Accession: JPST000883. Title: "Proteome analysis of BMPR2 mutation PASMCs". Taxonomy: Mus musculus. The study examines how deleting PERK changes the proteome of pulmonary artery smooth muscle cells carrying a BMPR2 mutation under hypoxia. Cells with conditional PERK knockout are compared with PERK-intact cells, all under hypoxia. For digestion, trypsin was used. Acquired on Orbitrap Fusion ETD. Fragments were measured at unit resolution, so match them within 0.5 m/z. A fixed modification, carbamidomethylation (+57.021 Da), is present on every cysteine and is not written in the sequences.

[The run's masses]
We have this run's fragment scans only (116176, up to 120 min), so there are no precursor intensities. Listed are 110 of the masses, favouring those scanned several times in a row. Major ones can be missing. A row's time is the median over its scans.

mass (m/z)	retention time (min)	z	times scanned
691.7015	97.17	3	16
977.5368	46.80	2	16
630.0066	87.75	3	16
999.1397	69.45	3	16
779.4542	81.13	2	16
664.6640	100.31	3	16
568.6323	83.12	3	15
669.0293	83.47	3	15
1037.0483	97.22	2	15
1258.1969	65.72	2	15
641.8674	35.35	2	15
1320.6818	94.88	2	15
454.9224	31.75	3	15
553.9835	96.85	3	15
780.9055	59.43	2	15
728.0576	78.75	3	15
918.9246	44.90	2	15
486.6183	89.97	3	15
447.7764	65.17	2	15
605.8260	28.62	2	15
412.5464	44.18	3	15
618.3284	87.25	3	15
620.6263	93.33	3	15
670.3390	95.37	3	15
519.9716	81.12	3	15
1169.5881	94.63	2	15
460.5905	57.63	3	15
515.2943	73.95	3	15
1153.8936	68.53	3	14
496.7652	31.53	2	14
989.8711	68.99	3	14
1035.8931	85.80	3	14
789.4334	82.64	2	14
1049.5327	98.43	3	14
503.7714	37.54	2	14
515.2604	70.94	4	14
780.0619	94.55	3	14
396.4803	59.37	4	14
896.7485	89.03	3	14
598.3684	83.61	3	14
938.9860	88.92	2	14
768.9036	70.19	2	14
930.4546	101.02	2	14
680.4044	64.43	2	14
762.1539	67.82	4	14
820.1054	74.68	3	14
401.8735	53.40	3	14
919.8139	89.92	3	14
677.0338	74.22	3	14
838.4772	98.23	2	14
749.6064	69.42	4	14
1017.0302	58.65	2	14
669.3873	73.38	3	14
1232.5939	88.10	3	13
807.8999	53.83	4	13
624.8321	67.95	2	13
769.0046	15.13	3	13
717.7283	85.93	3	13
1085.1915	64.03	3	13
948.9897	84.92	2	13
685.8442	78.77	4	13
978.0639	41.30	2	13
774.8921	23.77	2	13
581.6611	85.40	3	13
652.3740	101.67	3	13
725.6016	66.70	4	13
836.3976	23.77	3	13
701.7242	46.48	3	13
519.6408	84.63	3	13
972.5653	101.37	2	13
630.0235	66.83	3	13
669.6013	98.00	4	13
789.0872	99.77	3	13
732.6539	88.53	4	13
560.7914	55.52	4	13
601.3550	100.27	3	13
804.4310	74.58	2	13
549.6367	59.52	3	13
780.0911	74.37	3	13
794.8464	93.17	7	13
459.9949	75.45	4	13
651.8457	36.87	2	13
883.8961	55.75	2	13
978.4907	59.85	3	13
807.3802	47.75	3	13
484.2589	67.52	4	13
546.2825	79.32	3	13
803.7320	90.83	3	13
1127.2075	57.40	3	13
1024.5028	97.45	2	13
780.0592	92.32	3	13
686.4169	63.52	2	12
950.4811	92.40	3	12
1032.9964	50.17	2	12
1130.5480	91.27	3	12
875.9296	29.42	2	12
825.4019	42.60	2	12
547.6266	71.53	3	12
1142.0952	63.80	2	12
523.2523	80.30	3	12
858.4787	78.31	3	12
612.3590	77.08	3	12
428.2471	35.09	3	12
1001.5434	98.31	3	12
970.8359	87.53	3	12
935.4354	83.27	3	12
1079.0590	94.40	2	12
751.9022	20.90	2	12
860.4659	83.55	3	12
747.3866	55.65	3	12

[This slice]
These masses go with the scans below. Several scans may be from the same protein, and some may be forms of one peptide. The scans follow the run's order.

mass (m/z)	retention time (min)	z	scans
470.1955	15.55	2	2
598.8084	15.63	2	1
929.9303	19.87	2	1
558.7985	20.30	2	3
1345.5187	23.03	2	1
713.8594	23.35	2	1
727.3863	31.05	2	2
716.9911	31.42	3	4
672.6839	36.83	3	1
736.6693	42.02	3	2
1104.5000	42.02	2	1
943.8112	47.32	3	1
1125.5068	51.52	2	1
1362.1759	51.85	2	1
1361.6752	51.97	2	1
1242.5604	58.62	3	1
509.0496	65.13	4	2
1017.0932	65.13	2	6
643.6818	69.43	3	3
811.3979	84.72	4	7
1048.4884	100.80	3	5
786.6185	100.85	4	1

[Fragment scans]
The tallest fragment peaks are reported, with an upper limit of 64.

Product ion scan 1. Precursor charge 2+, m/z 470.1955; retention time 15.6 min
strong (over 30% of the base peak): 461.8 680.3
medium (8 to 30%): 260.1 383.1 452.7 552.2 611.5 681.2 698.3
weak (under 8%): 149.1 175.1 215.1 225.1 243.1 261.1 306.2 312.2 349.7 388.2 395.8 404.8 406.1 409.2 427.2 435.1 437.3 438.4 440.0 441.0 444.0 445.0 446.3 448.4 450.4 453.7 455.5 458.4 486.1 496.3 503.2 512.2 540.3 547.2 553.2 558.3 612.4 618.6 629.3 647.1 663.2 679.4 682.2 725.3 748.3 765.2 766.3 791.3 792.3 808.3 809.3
Candidate: MQQDMMR - 0.99
From: Collectin-12 (Colec12, Q8K4Q8)
Assignments: y5 at 680.3 | y5 isotope at 681.2 | b2 at 260.1 | y4 at 552.2 | y6 at 808.3 | y6++ at 404.8 | b2-NH3 at 243.1 | y3 at 437.3 | y2 at 306.2 | y6 isotope at 809.3 | y4 isotope at 553.2 | b3 at 388.2 | y6-NH3 at 791.3 | y1 at 175.1 | b6-NH3 at 748.3 | y6-NH3 isotope at 792.3 | y3 isotope at 438.4

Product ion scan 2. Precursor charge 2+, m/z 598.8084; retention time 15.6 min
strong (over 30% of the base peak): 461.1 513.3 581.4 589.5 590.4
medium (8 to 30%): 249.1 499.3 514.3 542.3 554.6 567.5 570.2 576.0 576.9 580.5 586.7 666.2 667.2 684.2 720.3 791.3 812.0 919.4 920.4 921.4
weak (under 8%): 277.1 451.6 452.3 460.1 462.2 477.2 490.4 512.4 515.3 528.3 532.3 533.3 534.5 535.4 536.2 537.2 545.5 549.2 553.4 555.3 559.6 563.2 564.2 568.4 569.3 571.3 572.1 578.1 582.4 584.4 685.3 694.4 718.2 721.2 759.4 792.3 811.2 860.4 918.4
Candidate: LYEAMKGAGTR - 0.99
From: Annexin A1 (Anxa1, P10107)
Assignments: prec-H2O++ at 589.5 | y5 at 461.1 | y9 at 920.4 | y8 at 791.3 | y10++ at 542.3 | y7 at 720.3 | b9 at 921.4 | a2 at 249.1 | y8 isotope at 792.3 | b2 at 277.1 | y5 isotope at 462.2 | b4 at 477.2 | y7 isotope at 721.2 | b6-H2O at 718.2

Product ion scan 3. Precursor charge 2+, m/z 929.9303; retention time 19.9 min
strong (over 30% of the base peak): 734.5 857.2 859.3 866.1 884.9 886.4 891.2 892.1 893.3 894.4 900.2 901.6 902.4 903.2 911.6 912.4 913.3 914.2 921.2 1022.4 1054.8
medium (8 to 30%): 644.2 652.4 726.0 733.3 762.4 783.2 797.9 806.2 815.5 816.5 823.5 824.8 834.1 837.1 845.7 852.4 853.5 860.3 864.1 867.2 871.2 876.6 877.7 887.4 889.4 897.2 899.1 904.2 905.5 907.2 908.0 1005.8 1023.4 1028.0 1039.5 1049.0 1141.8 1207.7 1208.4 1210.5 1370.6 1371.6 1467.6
Candidate: VFQNYGKYSQHDMNK - 0.99
From: Annexin A1 (Anxa1, P10107)
Assignments: prec-H2O++ at 921.2 | y7 at 859.3 | y8 at 1022.4 | b12++ at 734.5 | y10 at 1207.7 | b12 at 1467.6 | y11 at 1370.6 | y7 isotope at 860.3 | b5 at 652.4 | y8 isotope at 1023.4 | y5 at 644.2 | y11 isotope at 1371.6

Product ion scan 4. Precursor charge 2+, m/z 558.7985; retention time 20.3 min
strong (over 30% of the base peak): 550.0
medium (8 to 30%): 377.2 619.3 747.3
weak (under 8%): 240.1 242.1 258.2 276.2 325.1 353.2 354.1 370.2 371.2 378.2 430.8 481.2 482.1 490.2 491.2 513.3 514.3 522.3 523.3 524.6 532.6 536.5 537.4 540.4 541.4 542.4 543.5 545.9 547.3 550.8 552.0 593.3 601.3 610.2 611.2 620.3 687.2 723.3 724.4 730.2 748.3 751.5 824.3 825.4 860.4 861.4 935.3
Candidate: QQLQEITEK - 0.99
From: Collectin-12 (Colec12, Q8K4Q8)
Assignments: prec-H2O++ at 550.0 | y5 at 619.3 | y3 at 377.2 | y6 at 747.3 | b5-NH3 at 610.2 | y4 at 490.2 | b3-NH3 at 353.2 | y7 at 860.4 | b6-NH3 at 723.3 | y5 isotope at 620.3 | y7++ at 430.8 | b4-NH3 at 481.2 | y6 isotope at 748.3 | y7 isotope at 861.4 | b5-NH3 isotope at 611.2 | b2-NH3 at 240.1 | y3 isotope at 378.2 | b6-NH3 isotope at 724.4 | y4 isotope at 491.2 | b3-NH3 isotope at 354.1 | b4-NH3 isotope at 482.1

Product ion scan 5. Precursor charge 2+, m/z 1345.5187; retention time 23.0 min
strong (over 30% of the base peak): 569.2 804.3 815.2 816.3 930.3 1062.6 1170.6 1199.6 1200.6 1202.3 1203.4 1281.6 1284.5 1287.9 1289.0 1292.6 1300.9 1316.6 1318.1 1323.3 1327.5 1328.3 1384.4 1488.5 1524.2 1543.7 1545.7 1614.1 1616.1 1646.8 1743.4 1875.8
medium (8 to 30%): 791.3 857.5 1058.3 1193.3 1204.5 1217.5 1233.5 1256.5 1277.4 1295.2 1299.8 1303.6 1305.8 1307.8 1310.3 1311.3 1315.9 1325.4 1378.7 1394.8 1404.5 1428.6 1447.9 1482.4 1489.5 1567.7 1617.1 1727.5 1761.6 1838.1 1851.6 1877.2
Candidate: VGRHCECSTDEVNSEDMDAYCR - 0.60
From: Integrin beta-1 (Itgb1, P09055), if the peptide is right
Assignments: y12 at 1488.5 | y6 at 815.2 | b10 at 1202.3 | b16 at 1875.8 | y4 at 569.2 | y7 at 930.3 | y6 isotope at 816.3 | y12 isotope at 1489.5

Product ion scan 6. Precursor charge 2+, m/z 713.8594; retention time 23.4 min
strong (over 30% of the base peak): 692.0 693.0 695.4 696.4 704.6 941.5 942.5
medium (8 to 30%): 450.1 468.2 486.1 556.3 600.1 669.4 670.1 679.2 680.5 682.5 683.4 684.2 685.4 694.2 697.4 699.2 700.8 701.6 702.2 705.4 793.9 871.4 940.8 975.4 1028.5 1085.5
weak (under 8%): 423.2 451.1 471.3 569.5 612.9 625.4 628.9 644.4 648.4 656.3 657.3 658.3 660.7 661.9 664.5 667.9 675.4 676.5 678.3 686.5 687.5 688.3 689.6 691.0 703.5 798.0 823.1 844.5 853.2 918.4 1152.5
Candidate: GGAGVGSM[+15.9949]TKIYGGR - 0.98
From: Small ribosomal subunit protein eS19 (Rps19, Q9CZX8)
Assignments: y8 at 941.5 | y8 isotope at 942.5 | prec-H2O++ at 704.6 | b7-H2O at 468.2 | y14++ at 685.4 | b11 at 975.4 | b7 at 486.1 | y10 at 1085.5 | y9 at 1028.5 | y8++ at 471.3 | y6-H2O at 675.4

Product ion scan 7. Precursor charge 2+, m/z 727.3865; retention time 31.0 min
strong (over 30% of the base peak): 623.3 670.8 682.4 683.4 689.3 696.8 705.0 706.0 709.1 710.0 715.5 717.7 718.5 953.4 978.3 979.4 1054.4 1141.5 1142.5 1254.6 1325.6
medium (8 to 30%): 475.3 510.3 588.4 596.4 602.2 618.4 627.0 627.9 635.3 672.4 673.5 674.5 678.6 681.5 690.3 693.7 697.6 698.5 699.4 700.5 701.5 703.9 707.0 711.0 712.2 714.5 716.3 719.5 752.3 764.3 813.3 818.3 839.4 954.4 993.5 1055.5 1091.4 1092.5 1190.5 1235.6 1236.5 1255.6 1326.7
Candidate: KALSTNSELSTFR - 0.99
From: Collectin-12 (Colec12, Q8K4Q8)
Assignments: prec-H2O++ at 718.5 | y10 at 1141.5 | y10 isotope at 1142.5 | y9 at 1054.4 | y12 at 1325.6 | y11 at 1254.6 | y5 at 623.3 | y8 at 953.4 | y7 at 839.4 | y4 at 510.3 | y9 isotope at 1055.5 | y11 isotope at 1255.6 | y12 isotope at 1326.7 | y8 isotope at 954.4 | b8-H2O at 813.3 | y6 at 752.3

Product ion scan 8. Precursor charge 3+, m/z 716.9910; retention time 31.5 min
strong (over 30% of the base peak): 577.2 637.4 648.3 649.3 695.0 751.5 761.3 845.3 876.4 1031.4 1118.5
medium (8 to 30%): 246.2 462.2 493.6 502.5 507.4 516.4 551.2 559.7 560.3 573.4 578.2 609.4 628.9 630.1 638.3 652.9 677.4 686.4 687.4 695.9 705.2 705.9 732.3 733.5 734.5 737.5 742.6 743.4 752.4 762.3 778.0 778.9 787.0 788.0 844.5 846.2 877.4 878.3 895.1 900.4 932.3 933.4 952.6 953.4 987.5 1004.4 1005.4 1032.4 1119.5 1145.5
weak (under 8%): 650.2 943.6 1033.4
Candidate: GDRCQDLSVNQDLADTDAR - 0.99
From: Annexin A1 (Anxa1, P10107)
Assignments: y6 at 648.3 | y5 at 577.2 | y8 at 876.4 | b12++ at 695.0 | y7 at 761.3 | b7 at 845.3 | b9 at 1031.4 | b11++ at 637.4 | y10 at 1118.5 | y6 isotope at 649.3 | b13++ at 751.5 | b14++ at 787.0 | b17++ at 952.6 | y10++ at 559.7 | y10 isotope at 1119.5 | b8 at 932.3 | y8 isotope at 877.4 | b9 isotope at 1032.4 | y9 at 1004.4 | y12++ at 652.9 | y7 isotope at 762.3 | b15++ at 844.5 | y5 isotope at 578.2 | b9++ at 516.4 | b7 isotope at 846.2 | y4 at 462.2 | y11++ at 609.4 | b10++ at 573.4 | y2 at 246.2 | b8 isotope at 933.4 | y9 isotope at 1005.4 | b6 at 732.3 | b16++ at 895.1 | b10 at 1145.5 | b17-H2O++ at 943.6

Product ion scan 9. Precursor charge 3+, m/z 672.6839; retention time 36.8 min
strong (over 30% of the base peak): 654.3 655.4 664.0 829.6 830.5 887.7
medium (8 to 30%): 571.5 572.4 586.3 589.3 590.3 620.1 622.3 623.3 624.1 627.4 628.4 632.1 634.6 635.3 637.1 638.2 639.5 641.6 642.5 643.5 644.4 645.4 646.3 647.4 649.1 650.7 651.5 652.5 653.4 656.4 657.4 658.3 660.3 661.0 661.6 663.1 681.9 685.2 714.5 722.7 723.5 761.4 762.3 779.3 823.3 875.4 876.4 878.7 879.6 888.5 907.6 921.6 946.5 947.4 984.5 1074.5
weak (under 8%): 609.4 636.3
Candidate: NKDTLEKLQANGDSLVDR - 0.99
From: Collectin-12 (Colec12, Q8K4Q8)
Assignments: y16++ at 887.7 | b7 or y15++ at 829.6 | y5 at 589.3 | y9 at 946.5 | y7 at 761.4 | b11++ at 628.4 | y8 at 875.4 | y10 at 1074.5 | y5 isotope at 590.3 | b10++ at 571.5 | y9 isotope at 947.4 | y8 isotope at 876.4 | b17++ at 921.6 | y7 isotope at 762.3

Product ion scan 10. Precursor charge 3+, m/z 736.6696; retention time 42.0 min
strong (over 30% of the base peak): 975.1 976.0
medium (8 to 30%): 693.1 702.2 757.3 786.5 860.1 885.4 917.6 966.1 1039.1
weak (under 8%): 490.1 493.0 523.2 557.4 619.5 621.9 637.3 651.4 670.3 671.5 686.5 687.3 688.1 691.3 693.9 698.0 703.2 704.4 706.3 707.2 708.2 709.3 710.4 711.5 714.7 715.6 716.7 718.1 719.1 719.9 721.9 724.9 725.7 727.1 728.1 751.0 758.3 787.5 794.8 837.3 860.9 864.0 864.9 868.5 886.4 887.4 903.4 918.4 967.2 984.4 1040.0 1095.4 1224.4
Candidate: MKDDFAEEEEVQSFGYKR - 0.99
From: Collectin-12 (Colec12, Q8K4Q8)
Assignments: y16++ at 975.1 | y15++ at 917.6 | y14++ at 860.1 | y13++ at 786.5 | y17+++ at 693.1 | y7 at 885.4 | y17++ at 1039.1 | y6 at 757.3 | y16-H2O++ or b8 at 966.1 | y5 at 670.3 | y4 at 523.2 | y7 isotope at 886.4 | b6 at 708.2 | y6 isotope at 758.3 | y10++ at 621.9 | y5 isotope at 671.5 | b10 at 1224.4 | y8 at 984.4 | y9++ at 557.4 | b4 at 490.1 | b9 at 1095.4 | b7 at 837.3

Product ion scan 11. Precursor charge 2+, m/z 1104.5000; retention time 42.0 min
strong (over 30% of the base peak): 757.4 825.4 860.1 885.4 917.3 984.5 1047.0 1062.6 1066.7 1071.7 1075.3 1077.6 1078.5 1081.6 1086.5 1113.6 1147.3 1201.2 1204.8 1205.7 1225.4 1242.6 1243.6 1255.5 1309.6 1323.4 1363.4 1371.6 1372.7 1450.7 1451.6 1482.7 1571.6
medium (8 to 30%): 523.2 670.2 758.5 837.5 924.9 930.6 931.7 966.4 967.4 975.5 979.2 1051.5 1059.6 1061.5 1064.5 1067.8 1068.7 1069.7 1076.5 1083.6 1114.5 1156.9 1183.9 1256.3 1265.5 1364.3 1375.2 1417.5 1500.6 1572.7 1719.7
The same neutral mass as scan 10, in a different charge state and at about the same time. The peaks in common include that scan's b7, y4, y5, y6, y7, y8, y14++ and y15++.
Candidate: MKDDFAEEEEVQSFGYKR - 0.99
From: Collectin-12 (Colec12, Q8K4Q8)
Assignments: y11 at 1371.6 | y15++ at 917.3 | b12 at 1451.6 | y7 at 885.4 | y8 at 984.5 | y14++ at 860.1 | y13 at 1571.6 | y10 at 1242.6 | y6 at 757.4 | b11 at 1323.4 | y10 isotope at 1243.6 | y9 at 1113.6 | y11 isotope at 1372.7 | b8 at 966.4 | b7 at 837.5 | y12 at 1500.6 | y13 isotope at 1572.7 | y5 at 670.2 | y9 isotope at 1114.5 | y4 at 523.2

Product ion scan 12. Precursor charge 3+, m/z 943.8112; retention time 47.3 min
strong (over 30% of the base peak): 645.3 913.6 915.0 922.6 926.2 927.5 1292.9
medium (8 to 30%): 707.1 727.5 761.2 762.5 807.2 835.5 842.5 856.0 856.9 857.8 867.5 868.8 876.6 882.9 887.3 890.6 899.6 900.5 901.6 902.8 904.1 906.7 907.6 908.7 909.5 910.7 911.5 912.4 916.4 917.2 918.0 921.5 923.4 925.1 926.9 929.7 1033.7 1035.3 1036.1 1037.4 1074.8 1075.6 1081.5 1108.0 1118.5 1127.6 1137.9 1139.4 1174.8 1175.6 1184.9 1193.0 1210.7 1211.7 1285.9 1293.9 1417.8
Relative to scan 8, this peptide measures about 680.46 Da heavier. Recurring here: scan 8's y7, y8 and y10. Shifted by that mass, divided by the ion's charge: scan 8's b10++ to 913.6 (b17++ here), b12++ to 1035.3 (b19++ here), b15++ to 1184.9 (b22++ here), b17++ to 1292.9 (b24++ here).
Candidate: ALLALAKGDRCQDLSVNQDLADTDAR - 0.90
From: Annexin A1 (Anxa1, P10107)
Assignments: b24++ at 1292.9 | b17++ at 913.6 | b19++ at 1035.3 | b13++ at 707.1 | y7 at 761.2 | b22++ at 1184.9 | b15++ at 807.2 | y10 at 1118.5 | y21++ at 1174.8 | y8 at 876.6 | b9-H2O at 835.5 | y13 at 1417.8

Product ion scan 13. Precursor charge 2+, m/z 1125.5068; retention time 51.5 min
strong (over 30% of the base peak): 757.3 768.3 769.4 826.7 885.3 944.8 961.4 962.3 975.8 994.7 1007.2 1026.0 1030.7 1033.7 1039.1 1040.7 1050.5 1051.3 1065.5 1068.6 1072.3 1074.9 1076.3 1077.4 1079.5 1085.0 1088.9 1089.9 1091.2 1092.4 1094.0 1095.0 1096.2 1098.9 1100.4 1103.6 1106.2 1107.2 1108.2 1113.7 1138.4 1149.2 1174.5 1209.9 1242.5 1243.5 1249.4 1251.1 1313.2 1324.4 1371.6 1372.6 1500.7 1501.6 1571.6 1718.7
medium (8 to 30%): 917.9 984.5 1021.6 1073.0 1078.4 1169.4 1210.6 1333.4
Compared with scan 10, this peptide measures about 42.01 Da heavier. Recurring here: that scan's y6, y7 and y8.
Candidate: [+42.0106]-MKDDFAEEEEVQSFGYKR - 0.90
From: Collectin-12 (Colec12, Q8K4Q8)
Assignments: y10 at 1242.5 | y11 at 1371.6 | y12 isotope at 1501.6 | y9 at 1113.7 | y11 isotope at 1372.6 | y10 isotope at 1243.5 | y12 at 1500.7 | y6 at 757.3 | y7 at 885.3 | y13 at 1571.6 | y14 at 1718.7 | y8 at 984.5

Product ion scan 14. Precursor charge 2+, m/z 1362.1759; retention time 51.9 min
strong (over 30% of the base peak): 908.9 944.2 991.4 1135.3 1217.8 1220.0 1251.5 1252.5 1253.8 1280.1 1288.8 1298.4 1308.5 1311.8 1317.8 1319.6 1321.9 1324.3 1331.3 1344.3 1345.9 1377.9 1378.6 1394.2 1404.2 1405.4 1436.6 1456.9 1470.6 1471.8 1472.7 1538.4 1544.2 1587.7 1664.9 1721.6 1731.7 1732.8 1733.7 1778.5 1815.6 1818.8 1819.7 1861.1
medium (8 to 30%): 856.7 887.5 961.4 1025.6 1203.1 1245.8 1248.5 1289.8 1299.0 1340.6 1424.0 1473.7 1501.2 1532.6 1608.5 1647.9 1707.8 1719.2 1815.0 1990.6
Candidate: SYKGGPGSAVSPYPSFNVSSDVAALHK picked at isotope +1 - 0.55
From: Annexin A1 (Anxa1, P10107), if the peptide is right
Assignments: y14 at 1471.8 | b11 at 991.4 | y17 at 1818.8 | y16 at 1731.7 | b13 at 1251.5

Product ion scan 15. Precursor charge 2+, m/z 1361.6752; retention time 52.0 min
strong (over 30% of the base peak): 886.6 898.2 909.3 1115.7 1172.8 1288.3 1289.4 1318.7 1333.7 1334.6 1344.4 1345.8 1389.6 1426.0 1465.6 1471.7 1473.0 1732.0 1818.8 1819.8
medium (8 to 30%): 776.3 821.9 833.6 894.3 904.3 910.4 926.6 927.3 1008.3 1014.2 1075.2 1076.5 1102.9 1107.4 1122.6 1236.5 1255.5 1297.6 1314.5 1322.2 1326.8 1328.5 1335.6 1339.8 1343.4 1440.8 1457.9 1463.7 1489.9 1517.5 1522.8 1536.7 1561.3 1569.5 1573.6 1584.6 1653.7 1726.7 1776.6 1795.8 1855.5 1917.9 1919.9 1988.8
Candidate: SYKGGPGSAVSPYPSFNVSSDVAALHK - 0.90
From: Annexin A1 (Anxa1, P10107)
Assignments: y16 at 1732.0 | y17 at 1818.8 | y14 at 1471.7 | y17 isotope at 1819.8 | y24++ at 1172.8 | y22++ at 1115.7 | b10 at 904.3 | y9 at 927.3 | y18 at 1917.9 | y25++ at 1236.5 | y19 at 1988.8 | b18 at 1795.8 | y11-H2O at 1122.6

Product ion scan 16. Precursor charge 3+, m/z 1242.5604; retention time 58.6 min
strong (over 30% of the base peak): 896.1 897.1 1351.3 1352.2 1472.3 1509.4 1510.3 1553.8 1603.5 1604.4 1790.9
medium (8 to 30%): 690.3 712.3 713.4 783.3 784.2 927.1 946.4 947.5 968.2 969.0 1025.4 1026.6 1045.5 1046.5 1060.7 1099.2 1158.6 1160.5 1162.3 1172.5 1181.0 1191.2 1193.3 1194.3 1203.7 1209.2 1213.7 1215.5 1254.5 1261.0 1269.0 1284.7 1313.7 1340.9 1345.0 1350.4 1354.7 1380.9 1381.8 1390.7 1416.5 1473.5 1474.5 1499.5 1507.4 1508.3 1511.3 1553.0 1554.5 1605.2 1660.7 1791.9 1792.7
Candidate: DAGYITSPGYPQDYPSHQN[+0.9840]CEWIVYAPEPNQK - 0.40; or DAGYITSPGYPQDYPSHQ[+0.9840]NCEWIVYAPEPNQK - 0.25; or DAGYITSPGYPQ[+0.9840]DYPSHQNCEWIVYAPEPNQK - 0.10; or DAGYITSPGYPQDYPSHQNCEWIVYAPEPNQK picked at isotope +1 - 0.05
From: Neuropilin-2 (Nrp2, O35375), if the peptide is right
Assignments for the first candidate: y22++ at 1351.3 | y25++ at 1509.4 | y27++ at 1603.5 | b25++ at 1472.3 | b24++ at 1390.7 | y8 at 946.4 | b23++ at 1340.9 | y6 at 712.3 | y7 at 783.3 | y19++ at 1181.0 | y9 at 1045.5 | b22++ at 1284.7 | y8 isotope at 947.5 | b10 at 1025.4 | y7 isotope at 784.2 | y10 at 1158.6 | y6 isotope at 713.4 | b10 isotope at 1026.6 | y9 isotope at 1046.5 | b7-H2O at 690.3

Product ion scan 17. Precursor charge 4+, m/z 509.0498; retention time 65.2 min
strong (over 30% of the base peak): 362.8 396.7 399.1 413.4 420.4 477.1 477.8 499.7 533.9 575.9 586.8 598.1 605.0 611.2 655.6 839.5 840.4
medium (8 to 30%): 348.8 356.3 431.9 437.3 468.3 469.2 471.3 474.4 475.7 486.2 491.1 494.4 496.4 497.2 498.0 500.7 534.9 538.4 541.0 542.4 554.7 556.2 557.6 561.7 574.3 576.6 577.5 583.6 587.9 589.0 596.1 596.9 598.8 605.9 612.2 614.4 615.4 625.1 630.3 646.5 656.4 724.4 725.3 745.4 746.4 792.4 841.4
Candidate: LRPEDITQIQPQQLLLK - 0.99
From: Integrin beta-1 (Itgb1, P09055)
Assignments: y7++ at 420.4 | y7 at 839.5 | y11++ at 655.6 | b9++ at 533.9 | y7 isotope at 840.4 | b10++ at 598.1 | b8++ at 477.1 | y10++ at 605.0 | b5 at 611.2 | b6++ at 362.8 | b7++ at 413.4 | y5 at 614.4 | y9++ at 541.0 | b6 at 724.4 | b5 isotope at 612.2 | y4 at 486.2 | b6 isotope at 725.3 | b11++ or y11-H2O++ at 646.5

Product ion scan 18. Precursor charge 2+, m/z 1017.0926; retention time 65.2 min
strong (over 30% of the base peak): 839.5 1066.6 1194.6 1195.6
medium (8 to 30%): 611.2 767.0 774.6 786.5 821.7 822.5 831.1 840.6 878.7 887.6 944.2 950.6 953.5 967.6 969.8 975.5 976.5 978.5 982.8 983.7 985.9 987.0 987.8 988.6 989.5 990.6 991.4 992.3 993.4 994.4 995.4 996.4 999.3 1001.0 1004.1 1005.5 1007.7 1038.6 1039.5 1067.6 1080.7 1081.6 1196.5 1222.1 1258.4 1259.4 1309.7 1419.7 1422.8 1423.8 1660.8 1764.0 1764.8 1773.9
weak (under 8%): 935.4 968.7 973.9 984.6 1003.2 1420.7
Candidate: LRPEDITQIQPQQLLLK - 0.99
From: Integrin beta-1 (Itgb1, P09055)
Assignments: b10 at 1194.6 | y7 at 839.5 | b10 isotope at 1195.6 | b9 at 1066.6 | b5 at 611.2 | y12 at 1422.8 | b14++ at 831.1 | b9 isotope at 1067.6 | y7 isotope at 840.6 | b8 at 953.5 | y8-NH3 at 950.6 | b15++ at 887.6 | b16++ at 944.2 | y7-NH3 at 822.5 | y8 at 967.6 | y12 isotope at 1423.8 | y15 at 1764.0 | a9 at 1038.6 | y11 at 1309.7 | b12 at 1419.7 | b14 at 1660.8 | b15 at 1773.9 | y15 isotope at 1764.8 | y9 at 1080.7 | b8-H2O at 935.4 | b12 isotope at 1420.7 | y8 isotope at 968.7

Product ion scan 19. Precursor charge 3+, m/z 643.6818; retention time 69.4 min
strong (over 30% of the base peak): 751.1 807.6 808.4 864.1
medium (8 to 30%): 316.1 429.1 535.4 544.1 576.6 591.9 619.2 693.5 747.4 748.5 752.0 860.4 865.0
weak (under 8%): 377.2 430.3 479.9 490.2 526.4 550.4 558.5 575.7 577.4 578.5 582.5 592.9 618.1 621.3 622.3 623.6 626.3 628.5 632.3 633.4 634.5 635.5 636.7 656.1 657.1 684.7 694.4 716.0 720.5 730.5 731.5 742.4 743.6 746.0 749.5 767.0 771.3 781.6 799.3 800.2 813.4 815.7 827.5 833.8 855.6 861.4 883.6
Compared with scan 4, this peptide measures about 812.44 Da heavier. The peaks in common include that scan's y3, y4, y5, y6 and y7.
Candidate: SDILDLRQQLQEITEK - 0.99
From: Collectin-12 (Colec12, Q8K4Q8)
Assignments: y13++ at 807.6 | y12++ at 751.1 | y14++ at 864.1 | y11++ at 693.5 | y14+++ at 576.6 | y6 at 747.4 | b3 at 316.1 | b9++ at 535.4 | b10++ at 591.9 | y7 at 860.4 | b5 at 544.1 | y5 at 619.2 | b4 at 429.1 | y6 isotope at 748.5 | y7 isotope at 861.4 | y3 at 377.2 | y4 at 490.2 | b7 at 813.4

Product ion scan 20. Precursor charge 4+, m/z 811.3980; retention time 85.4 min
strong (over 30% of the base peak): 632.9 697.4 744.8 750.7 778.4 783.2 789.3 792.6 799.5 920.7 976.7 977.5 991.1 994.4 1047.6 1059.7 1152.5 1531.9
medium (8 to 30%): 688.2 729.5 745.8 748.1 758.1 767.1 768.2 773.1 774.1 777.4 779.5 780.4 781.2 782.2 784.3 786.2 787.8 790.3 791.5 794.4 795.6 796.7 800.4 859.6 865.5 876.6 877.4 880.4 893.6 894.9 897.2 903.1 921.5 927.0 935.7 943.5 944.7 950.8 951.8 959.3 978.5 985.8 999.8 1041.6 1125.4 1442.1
Candidate: YSGKDGNNTQLSKTEFLSFMNTELAAFTK - 0.90
From: Protein S100-A11 (S100a11, P50543)
Assignments: b19++ at 1059.7 | y9 at 994.4 | b13++ at 697.4 | b20+++ at 750.7 | y8 at 880.4 | b20++ or y10 at 1125.4 | b14++ at 748.1

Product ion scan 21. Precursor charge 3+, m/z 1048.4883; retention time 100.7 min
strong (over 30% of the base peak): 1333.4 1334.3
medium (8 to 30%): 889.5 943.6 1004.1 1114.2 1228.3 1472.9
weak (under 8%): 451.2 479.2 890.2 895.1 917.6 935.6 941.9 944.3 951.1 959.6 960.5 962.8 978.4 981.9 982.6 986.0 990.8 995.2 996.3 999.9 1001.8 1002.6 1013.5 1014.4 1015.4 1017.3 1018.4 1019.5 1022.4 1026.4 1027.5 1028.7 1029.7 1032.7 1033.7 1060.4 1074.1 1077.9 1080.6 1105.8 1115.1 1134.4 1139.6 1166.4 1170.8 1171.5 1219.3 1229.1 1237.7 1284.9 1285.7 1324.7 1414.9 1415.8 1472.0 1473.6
Candidate: AEDYPIDLYYLMDLSYSMKDDLENVK - 0.90
From: Integrin beta-1 (Itgb1, P09055)
Assignments: y22++ at 1333.4 | y18++ at 1114.2 | a8 or y22+++ at 889.5 | y23+++ at 943.6 | y20++ at 1228.3 | y19++ at 1170.8 | y23++ at 1414.9 | y17++ at 1032.7 | y21++ at 1284.9 | b4 at 479.2 | b8 at 917.6 | b9 at 1080.6 | y16++ at 951.1

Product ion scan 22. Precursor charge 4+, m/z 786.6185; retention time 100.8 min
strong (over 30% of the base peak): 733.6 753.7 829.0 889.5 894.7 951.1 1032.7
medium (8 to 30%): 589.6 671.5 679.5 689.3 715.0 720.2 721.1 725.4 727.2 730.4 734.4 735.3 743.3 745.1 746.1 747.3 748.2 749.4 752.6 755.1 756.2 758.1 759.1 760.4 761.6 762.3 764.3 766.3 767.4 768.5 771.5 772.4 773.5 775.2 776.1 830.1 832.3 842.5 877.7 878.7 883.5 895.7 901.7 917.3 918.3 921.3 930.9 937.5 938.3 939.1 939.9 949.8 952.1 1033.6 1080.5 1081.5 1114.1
The same neutral mass as scan 21, in a different charge state and at about the same time. Shared peaks include scan 21's b9, y16++, y17++ and y18++.
Candidate: AEDYPIDLYYLMDLSYSMKDDLENVK - 0.90
From: Integrin beta-1 (Itgb1, P09055)
Assignments: y15++ at 894.7 | y16++ at 951.1 | y17++ at 1032.7 | y14++ at 829.0 | y22+++ or a8 at 889.5 | y13++ at 771.5 | y18++ at 1114.1 | b6 at 689.3 | b9 at 1080.5 | b9 isotope at 1081.5 | y7 at 832.3

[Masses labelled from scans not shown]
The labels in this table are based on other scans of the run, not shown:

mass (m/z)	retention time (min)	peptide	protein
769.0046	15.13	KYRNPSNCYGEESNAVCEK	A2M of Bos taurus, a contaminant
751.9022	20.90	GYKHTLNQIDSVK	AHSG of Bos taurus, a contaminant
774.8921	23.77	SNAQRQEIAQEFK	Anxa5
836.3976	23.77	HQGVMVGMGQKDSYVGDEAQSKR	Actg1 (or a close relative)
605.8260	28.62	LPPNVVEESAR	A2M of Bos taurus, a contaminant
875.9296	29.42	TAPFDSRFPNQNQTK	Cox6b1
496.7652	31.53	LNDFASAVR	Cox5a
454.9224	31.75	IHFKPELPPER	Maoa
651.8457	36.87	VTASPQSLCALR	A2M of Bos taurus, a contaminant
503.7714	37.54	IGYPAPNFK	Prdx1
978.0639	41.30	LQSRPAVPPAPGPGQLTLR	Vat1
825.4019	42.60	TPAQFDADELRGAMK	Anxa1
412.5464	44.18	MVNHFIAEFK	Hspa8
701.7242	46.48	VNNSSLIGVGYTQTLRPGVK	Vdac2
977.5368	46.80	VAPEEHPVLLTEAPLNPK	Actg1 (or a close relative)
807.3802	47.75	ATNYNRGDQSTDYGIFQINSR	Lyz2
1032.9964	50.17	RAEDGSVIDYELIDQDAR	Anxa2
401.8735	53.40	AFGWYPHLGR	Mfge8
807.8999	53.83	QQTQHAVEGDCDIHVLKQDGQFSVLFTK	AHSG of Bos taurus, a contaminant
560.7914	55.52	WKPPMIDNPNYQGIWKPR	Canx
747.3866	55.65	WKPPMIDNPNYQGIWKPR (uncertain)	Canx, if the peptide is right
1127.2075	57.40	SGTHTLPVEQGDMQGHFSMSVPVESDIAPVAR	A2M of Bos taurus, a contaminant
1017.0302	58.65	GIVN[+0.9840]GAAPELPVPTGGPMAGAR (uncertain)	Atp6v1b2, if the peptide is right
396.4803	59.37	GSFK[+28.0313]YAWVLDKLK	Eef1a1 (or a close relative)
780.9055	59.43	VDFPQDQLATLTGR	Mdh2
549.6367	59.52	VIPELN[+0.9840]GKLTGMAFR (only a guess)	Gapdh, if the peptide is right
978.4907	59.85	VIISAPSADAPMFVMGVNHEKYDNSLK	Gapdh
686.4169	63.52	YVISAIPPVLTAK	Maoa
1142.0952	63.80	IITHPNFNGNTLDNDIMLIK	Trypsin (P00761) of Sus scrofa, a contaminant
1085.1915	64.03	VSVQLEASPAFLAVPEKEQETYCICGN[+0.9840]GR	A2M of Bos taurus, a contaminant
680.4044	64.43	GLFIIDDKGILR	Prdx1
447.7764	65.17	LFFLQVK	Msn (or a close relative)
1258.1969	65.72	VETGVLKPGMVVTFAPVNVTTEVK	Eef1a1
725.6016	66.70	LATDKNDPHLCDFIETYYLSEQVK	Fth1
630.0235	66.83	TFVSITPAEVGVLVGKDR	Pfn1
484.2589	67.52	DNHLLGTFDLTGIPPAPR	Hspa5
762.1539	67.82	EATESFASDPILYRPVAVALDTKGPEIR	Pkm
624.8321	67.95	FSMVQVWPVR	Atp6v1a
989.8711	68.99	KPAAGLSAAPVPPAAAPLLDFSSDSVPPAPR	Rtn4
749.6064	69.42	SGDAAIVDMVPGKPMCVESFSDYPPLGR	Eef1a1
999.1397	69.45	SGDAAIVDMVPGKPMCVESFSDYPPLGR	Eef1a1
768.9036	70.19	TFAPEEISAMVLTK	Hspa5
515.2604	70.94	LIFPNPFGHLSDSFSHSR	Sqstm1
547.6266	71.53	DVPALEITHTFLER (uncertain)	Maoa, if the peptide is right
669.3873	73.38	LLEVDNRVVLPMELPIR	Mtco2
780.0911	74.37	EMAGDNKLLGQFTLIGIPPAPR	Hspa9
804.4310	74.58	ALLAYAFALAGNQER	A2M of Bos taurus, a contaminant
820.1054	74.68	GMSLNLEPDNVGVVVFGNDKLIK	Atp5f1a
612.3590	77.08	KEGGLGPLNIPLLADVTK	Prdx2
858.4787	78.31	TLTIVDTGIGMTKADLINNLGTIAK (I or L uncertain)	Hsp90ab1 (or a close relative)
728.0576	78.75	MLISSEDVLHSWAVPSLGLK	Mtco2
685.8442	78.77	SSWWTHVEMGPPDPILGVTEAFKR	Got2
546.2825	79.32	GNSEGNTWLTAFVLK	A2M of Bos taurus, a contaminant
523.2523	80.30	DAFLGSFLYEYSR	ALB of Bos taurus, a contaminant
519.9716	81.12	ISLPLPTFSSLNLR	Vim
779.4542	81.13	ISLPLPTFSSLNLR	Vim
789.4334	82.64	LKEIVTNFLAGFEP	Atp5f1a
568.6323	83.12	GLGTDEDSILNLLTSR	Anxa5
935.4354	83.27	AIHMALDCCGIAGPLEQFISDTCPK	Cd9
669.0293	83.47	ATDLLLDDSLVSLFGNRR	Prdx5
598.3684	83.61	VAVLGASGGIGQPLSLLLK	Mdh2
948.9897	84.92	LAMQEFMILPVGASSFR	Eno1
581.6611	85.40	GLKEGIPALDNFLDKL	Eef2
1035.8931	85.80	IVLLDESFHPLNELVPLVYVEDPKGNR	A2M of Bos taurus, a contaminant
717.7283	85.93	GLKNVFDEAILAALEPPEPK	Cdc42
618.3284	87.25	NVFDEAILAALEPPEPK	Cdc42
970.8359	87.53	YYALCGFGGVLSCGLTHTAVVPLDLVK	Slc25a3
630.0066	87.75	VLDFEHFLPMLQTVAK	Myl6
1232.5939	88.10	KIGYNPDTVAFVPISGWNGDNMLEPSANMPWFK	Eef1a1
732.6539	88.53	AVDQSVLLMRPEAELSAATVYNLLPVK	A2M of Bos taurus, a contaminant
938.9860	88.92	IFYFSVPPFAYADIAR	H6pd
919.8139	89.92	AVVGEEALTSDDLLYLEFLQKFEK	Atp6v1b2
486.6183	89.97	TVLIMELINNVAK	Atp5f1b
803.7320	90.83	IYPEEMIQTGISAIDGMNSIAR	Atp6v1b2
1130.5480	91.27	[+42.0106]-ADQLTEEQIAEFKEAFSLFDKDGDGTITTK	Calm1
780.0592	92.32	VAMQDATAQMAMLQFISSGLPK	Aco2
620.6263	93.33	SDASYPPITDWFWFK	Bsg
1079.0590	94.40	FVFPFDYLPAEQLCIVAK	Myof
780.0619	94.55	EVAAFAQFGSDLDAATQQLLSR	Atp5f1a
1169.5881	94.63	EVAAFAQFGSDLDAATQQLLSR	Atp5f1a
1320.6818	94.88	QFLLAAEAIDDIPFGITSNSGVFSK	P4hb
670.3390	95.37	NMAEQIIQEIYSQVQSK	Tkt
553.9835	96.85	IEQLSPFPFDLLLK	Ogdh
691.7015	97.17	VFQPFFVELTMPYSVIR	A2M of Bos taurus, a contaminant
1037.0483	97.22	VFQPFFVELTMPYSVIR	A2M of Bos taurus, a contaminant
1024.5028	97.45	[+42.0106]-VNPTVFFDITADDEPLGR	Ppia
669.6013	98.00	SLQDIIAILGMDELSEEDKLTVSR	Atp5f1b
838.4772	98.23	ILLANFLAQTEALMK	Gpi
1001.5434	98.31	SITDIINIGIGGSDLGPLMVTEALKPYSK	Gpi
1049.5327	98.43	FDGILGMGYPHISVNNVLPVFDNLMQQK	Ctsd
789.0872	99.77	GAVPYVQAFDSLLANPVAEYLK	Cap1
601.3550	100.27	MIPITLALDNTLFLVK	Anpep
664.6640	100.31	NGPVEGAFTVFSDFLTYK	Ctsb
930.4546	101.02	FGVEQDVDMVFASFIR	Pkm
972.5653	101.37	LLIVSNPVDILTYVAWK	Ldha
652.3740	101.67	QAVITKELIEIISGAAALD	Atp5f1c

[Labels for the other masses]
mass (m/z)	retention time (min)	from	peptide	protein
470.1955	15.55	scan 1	MQQDMMR	Colec12
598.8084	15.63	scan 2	LYEAMKGAGTR	Anxa1
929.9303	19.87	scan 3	VFQNYGKYSQHDMNK	Anxa1
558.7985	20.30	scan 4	QQLQEITEK	Colec12
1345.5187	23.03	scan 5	VGRHCECSTDEVNSEDMDAYCR (uncertain)	Itgb1, if the peptide is right
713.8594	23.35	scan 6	GGAGVGSM[+15.9949]TKIYGGR	Rps19
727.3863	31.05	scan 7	KALSTNSELSTFR	Colec12
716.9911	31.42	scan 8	GDRCQDLSVNQDLADTDAR	Anxa1
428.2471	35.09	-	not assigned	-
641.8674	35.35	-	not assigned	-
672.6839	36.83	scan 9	NKDTLEKLQANGDSLVDR	Colec12
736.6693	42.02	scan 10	MKDDFAEEEEVQSFGYKR	Colec12
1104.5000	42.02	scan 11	MKDDFAEEEEVQSFGYKR	Colec12
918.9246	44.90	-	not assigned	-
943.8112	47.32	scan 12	ALLALAKGDRCQDLSVNQDLADTDAR	Anxa1
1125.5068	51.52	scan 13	[+42.0106]-MKDDFAEEEEVQSFGYKR	Colec12
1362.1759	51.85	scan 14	SYKGGPGSAVSPYPSFNVSSDVAALHK picked at isotope +1 (uncertain)	Anxa1, if the peptide is right
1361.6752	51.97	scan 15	SYKGGPGSAVSPYPSFNVSSDVAALHK	Anxa1
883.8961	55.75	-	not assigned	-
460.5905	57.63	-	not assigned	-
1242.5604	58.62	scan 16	DAGYITSPGYPQDYPSHQN[+0.9840]CEWIVYAPEPNQK (only a guess)	Nrp2, if the peptide is right
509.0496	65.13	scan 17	LRPEDITQIQPQQLLLK	Itgb1
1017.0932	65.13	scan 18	LRPEDITQIQPQQLLLK	Itgb1
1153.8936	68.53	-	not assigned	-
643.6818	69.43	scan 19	SDILDLRQQLQEITEK	Colec12
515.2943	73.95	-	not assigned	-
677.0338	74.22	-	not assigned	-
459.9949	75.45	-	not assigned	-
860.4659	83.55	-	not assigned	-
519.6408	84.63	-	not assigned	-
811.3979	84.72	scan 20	YSGKDGNNTQLSKTEFLSFMNTELAAFTK	S100a11
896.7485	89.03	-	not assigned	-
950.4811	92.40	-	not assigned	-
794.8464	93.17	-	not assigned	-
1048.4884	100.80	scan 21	AEDYPIDLYYLMDLSYSMKDDLENVK	Itgb1
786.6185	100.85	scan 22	AEDYPIDLYYLMDLSYSMKDDLENVK	Itgb1

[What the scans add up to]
- Scans 1, 4, 7, 9, 10, 11, 13 and 19: 6 peptides of Collectin-12 (Colec12, Q8K4Q8). These scans cover residues 1-18, 100-128, 132-149 and 401-407 of its 742 residues.
- Scans 2, 3, 8, 12 and 15: 5 peptides of Annexin A1 (Anxa1, P10107). These scans cover residues 27-53, 179-204, 236-250 and 282-292 of its 346 residues. Scan 14 may belong here too.
- Scans 17, 18, 21 and 22: 2 peptides of Integrin beta-1 (Itgb1, P09055). These scans cover residues 106-122 and 138-163 of its 798 residues. Scan 5 may belong here too.